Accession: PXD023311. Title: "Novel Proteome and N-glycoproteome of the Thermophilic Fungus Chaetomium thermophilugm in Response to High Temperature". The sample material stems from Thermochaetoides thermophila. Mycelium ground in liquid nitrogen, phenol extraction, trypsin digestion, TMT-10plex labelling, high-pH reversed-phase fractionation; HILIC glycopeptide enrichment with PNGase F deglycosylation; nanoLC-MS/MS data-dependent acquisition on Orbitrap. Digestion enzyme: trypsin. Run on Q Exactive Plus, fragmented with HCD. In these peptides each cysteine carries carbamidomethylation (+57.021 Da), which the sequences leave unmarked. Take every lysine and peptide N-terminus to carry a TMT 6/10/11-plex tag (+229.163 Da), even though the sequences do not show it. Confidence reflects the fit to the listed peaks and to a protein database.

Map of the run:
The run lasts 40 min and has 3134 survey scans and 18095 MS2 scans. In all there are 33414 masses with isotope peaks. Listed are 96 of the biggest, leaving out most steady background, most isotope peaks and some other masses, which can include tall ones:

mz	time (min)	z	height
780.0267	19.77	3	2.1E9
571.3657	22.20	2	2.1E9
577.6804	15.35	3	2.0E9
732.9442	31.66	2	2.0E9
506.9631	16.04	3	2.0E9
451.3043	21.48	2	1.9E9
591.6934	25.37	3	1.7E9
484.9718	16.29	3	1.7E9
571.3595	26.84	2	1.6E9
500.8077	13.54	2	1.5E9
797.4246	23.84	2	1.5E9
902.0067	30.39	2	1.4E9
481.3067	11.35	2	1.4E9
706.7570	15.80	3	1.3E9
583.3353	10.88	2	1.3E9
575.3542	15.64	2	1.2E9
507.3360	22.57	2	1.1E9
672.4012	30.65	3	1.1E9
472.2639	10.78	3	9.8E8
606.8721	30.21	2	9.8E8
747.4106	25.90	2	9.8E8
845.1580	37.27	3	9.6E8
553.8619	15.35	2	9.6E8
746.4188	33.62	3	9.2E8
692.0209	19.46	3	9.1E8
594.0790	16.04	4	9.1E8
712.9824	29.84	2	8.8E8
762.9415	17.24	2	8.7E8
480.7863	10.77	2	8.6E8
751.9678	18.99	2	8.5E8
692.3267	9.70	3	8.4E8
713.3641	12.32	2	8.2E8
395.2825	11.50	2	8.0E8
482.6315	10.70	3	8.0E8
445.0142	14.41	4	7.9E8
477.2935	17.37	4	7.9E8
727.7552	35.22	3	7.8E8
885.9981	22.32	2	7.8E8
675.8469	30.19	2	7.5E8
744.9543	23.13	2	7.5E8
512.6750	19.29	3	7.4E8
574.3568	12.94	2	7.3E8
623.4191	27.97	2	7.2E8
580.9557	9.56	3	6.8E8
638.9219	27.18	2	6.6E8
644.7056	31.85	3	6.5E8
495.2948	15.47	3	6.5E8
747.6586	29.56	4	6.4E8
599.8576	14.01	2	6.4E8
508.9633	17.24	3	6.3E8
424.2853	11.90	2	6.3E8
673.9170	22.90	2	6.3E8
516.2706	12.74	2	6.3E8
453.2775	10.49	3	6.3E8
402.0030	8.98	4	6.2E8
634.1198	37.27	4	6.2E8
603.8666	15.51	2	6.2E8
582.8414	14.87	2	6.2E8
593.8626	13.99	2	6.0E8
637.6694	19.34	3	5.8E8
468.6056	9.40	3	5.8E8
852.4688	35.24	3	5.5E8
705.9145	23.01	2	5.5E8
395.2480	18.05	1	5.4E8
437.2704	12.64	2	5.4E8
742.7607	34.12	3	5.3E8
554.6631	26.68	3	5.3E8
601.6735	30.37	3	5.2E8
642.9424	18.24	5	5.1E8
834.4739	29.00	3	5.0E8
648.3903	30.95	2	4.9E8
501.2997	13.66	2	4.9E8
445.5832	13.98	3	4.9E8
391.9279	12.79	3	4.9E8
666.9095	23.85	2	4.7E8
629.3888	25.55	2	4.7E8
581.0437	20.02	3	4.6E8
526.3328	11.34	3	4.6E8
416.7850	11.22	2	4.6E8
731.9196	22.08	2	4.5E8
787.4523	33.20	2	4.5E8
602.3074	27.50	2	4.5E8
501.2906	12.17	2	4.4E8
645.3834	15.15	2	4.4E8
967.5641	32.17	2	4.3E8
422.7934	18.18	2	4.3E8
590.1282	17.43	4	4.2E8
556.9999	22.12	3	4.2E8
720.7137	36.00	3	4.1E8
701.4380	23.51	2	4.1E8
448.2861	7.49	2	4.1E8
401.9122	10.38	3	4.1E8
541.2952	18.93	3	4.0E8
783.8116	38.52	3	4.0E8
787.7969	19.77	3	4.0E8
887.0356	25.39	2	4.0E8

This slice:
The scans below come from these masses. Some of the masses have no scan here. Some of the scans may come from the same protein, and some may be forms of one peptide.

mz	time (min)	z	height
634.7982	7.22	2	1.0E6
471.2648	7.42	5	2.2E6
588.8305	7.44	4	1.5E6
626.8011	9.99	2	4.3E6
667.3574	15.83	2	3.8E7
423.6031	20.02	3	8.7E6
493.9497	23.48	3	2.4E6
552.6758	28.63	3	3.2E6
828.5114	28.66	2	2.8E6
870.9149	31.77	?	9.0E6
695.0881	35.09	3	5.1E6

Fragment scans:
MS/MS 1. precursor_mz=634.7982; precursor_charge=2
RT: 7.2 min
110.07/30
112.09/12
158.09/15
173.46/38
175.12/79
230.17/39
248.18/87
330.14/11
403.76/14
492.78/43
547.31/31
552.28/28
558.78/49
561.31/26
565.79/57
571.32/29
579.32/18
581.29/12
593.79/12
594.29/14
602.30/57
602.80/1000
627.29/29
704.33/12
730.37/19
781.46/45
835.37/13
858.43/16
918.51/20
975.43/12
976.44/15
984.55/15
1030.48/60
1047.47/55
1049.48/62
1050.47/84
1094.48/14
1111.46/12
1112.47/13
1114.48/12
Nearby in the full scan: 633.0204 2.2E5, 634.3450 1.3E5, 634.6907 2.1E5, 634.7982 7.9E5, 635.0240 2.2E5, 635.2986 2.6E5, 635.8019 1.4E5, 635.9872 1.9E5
Candidate sequences:
1. GM(ox)MTQQGDR [leaning, 80%]
2. GMM(ox)TQQGDR [doubtful, 10%]
Source protein: COP9 signalosome complex subunit 1 (CTHT_0024380, G0S5D1, Chaetomium thermophilum)
Interpreted peaks (first sequence): 175.12 y1+ | 704.33 y6+ | 835.37 y7+ | 1094.48 b8+ | 158.09 y1-NH3+ | 330.14 y3-NH3+ | 730.37 b5-CH4SO+ | 858.43 b6-CH4SO+ | 1030.48 b8-CH4SO+ | 602.80 prec-CH4SO++ | 112.09 immonium R-NH3 | 230.17 whole tag

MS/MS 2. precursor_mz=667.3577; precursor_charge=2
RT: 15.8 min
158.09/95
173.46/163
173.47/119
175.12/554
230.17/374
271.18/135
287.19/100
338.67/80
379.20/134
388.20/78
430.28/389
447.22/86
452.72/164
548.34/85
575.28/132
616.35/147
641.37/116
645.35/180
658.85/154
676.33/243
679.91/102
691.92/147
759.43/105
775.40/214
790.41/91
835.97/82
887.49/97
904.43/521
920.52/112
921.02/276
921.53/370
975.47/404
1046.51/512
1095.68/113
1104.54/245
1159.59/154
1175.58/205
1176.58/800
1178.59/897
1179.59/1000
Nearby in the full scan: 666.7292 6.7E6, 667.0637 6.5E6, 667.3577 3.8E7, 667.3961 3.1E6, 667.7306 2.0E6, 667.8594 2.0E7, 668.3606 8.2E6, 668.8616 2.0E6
Candidate sequences:
1. GCQTVEAALR [confident, 99%]
Source protein: Small ribosomal subunit protein mS37 (CTHT_0019770, G0S359, Chaetomium thermophilum)
Interpreted peaks: 175.12 y1+ | 430.28 y4+ | 759.43 y7+ | 887.49 y8+ | 287.19 b1+ | 447.22 b2+ | 575.28 b3+ | 676.33 b4+ | 775.40 b5+ | 904.43 b6+ | 975.47 b7+ | 1046.51 b8+ | 1159.59 b9+ | 158.09 y1-NH3+ | 271.18 y2-NH3+ | 658.85 prec-NH3++ | 230.17 whole tag
Probable second peptide in the scan: VATDSSLPKPIQQR, charge 3, m/z 666.73; its peaks: 616.35 b4+ | 641.37 y5+ | 790.41 b6+ | 1095.68 y7+

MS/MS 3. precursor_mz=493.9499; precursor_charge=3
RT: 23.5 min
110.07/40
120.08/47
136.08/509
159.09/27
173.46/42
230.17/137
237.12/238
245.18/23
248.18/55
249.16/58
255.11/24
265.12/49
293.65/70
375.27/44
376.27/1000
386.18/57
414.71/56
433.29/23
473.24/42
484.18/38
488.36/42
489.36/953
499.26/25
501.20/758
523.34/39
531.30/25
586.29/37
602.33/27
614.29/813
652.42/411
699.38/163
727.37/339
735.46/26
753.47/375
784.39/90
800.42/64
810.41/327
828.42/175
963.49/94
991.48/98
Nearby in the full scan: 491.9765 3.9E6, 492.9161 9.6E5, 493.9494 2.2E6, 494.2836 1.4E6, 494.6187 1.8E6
Candidate sequences:
1. FQADHYLK [fairly confident, 85%]
Source protein: Isoleucine--tRNA ligase, cytoplasmic (CTHT_0007350, G0RYN8, Chaetomium thermophilum)
Interpreted peaks: 376.27 y1+ | 489.36 y2+ | 245.18 y2++ | 652.42 y3+ | 828.42 b5+ | 414.71 b5++ | 991.48 b6+ | 810.41 b5-H2O+ | 800.42 a5+ | 963.49 a6+ | 110.07 immonium H | 120.08 immonium F | 136.08 immonium Y | 230.17 whole tag

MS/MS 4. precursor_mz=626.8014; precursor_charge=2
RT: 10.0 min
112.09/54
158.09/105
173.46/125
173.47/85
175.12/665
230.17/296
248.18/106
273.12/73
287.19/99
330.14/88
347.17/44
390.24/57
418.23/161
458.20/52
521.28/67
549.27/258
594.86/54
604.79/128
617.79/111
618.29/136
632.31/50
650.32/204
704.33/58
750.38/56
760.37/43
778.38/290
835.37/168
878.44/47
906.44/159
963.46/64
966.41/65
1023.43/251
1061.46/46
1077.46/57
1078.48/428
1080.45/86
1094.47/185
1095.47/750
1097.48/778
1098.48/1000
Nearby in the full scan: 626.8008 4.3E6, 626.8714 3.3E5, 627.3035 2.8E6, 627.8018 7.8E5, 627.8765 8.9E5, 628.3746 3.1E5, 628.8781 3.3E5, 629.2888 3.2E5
Candidate sequences:
1. GMMTQQGDR [confident, 99%]
Source protein: COP9 signalosome complex subunit 1 (CTHT_0024380, G0S5D1, Chaetomium thermophilum)
Interpreted peaks: 175.12 y1+ | 347.17 y3+ | 704.33 y6+ | 835.37 y7+ | 966.41 y8+ | 287.19 b1+ | 418.23 b2+ | 549.27 b3+ | 650.32 b4+ | 778.38 b5+ | 906.44 b6+ | 963.46 b7+ | 1078.48 b8+ | 158.09 y1-NH3+ | 273.12 y2-NH3+ | 330.14 y3-NH3+ | 458.20 y4-NH3+ | 632.31 b4-H2O+ | 760.37 b5-H2O+ | 1061.46 b8-NH3+ | 390.24 a2+ | 521.28 a3+ | 750.38 a5+ | 878.44 a6+ | 617.79 prec-H2O++ | 618.29 prec-NH3++ | 112.09 immonium R-NH3 | 230.17 whole tag

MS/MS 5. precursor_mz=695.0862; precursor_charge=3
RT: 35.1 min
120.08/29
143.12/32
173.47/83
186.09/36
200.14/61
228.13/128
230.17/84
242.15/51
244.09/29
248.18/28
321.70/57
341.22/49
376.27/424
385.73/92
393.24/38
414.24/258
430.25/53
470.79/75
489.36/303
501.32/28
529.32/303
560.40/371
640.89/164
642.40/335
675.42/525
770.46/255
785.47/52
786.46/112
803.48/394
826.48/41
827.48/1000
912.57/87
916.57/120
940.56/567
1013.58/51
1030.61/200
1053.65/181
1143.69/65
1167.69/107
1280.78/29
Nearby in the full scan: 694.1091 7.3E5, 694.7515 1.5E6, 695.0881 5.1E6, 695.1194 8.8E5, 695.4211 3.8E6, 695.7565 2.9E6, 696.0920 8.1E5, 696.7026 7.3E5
Candidate sequences:
1. EAVIQGIINLQN(deam)ALK [confident, 99%]
Source protein: Cellobiose dehydrogenase-like protein (CTHT_0022390, G0S434, Chaetomium thermophilum)
Interpreted peaks: 376.27 y1+ | 489.36 y2+ | 560.40 y3+ | 675.42 y4+ | 803.48 y5+ | 916.57 y6+ | 1030.61 y7+ | 1143.69 y8+ | 430.25 b2+ | 529.32 b3+ | 642.40 b4+ | 770.46 b5+ | 827.48 b6+ | 940.56 b7+ | 1053.65 b8+ | 1167.69 b9+ | 1280.78 b10+ | 786.46 y5-NH3+ | 1013.58 y7-NH3+ | 501.32 a3+ | 912.57 a7+ | 186.09 internal-QG | 200.14 internal-IN-CO | 228.13 internal-IN | 242.15 internal-IQ | 244.09 internal-QN(deam) | 341.22 internal-VIQ | 230.17 whole tag

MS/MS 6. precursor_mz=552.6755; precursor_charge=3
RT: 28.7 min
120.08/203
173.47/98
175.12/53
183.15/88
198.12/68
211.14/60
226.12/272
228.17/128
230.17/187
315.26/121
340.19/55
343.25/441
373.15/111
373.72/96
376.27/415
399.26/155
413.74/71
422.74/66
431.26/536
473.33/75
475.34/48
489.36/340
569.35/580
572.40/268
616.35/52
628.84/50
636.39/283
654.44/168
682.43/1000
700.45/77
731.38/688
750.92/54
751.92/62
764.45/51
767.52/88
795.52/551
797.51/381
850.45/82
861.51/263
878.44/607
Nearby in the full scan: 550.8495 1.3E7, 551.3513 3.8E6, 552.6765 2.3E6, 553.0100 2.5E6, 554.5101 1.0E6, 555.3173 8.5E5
Candidate sequences:
1. IPEIIPQM(ox)LK [confident, 99%]
Source protein: Isoleucine--tRNA ligase, cytoplasmic (CTHT_0007350, G0RYN8, Chaetomium thermophilum)
Interpreted peaks: 376.27 y1+ | 489.36 y2+ | 636.39 y3+ | 764.45 y4+ | 861.51 y5+ | 431.26 y5++ | 343.25 b1+ | 569.35 b3+ | 682.43 b4+ | 795.52 b5+ | 572.40 y3-CH4SO+ | 700.45 y4-CH4SO+ | 797.51 y5-CH4SO+ | 399.26 y5-CH4SO++ | 422.74 y5-NH3++ | 315.26 a1+ | 654.44 a4+ | 767.52 a5+ | 183.15 internal-IP-CO | 198.12 internal-PQ-CO | 211.14 internal-IP | 226.12 internal-PQ | 340.19 internal-PEI | 373.15 internal-PQM(ox) | 230.17 whole tag

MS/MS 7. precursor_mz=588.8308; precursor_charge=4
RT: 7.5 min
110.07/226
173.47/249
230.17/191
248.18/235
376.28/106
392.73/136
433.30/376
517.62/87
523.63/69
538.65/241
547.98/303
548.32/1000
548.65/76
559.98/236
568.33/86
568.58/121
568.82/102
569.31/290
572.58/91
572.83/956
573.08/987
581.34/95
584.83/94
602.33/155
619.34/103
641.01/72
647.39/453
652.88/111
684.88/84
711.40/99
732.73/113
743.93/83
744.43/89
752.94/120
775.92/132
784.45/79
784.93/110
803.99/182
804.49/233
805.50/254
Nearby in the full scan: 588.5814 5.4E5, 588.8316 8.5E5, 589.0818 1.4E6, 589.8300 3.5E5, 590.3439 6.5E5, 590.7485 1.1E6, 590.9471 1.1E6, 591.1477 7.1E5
Candidate sequences:
1. RPM(ox)DKHEVTHVDGK [fairly confident, 90%]
Source protein: Isoleucine--tRNA ligase, cytoplasmic (CTHT_0007350, G0RYN8, Chaetomium thermophilum)
Interpreted peaks: 376.28 y1+ | 433.30 y2+ | 548.32 y3+ | 647.39 y4+ | 784.45 y5+ | 392.73 y5++ | 684.88 b7++ | 784.93 b9++ | 523.63 b9+++ | 569.31 b10+++ | 602.33 b11+++ | 775.92 b9-H2O++ | 572.83 prec-CH4SO++++ | 110.07 immonium H | 230.17 whole tag | 573.08 prec-CH4SO++++ 13C

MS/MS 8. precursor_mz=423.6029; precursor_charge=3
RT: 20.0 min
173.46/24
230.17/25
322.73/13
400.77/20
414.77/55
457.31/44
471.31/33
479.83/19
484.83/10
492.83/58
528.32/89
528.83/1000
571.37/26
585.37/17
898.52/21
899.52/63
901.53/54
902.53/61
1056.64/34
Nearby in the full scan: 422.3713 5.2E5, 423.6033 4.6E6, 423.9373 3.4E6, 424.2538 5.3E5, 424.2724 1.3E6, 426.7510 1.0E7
Candidate sequences: no reliable match

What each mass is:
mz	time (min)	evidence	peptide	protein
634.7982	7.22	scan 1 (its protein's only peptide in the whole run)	GM(ox)MTQQGDR (site uncertain)	COP9 signalosome complex subunit 1 (G0S5D1) (rests on one peptide)
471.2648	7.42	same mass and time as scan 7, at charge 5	RPM(ox)DKHEVTHVDGK	Isoleucine--tRNA ligase, cytoplasmic (G0RYN8)
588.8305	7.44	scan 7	RPM(ox)DKHEVTHVDGK	Isoleucine--tRNA ligase, cytoplasmic (G0RYN8)
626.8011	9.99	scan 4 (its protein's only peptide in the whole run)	GMMTQQGDR	COP9 signalosome complex subunit 1 (G0S5D1) (rests on one peptide)
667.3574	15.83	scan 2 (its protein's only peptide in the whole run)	GCQTVEAALR	Small ribosomal subunit protein mS37 (G0S359) (rests on one peptide)
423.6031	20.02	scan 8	not assigned	-
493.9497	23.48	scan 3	FQADHYLK	Isoleucine--tRNA ligase, cytoplasmic (G0RYN8)
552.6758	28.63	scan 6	IPEIIPQM(ox)LK	Isoleucine--tRNA ligase, cytoplasmic (G0RYN8)
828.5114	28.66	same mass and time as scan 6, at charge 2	IPEIIPQM(ox)LK	Isoleucine--tRNA ligase, cytoplasmic (G0RYN8)
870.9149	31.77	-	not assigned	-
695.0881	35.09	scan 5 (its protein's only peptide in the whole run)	EAVIQGIINLQN(deam)ALK	Cellobiose dehydrogenase-like protein (G0S434) (rests on one peptide)

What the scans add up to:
- Scans 3, 6 and 7: 3 peptides of Isoleucine--tRNA ligase, cytoplasmic (CTHT_0007350, G0RYN8, Chaetomium thermophilum). These scans cover residues 415-424, 1037-1050 and 1578-1585 of its 2313 residues.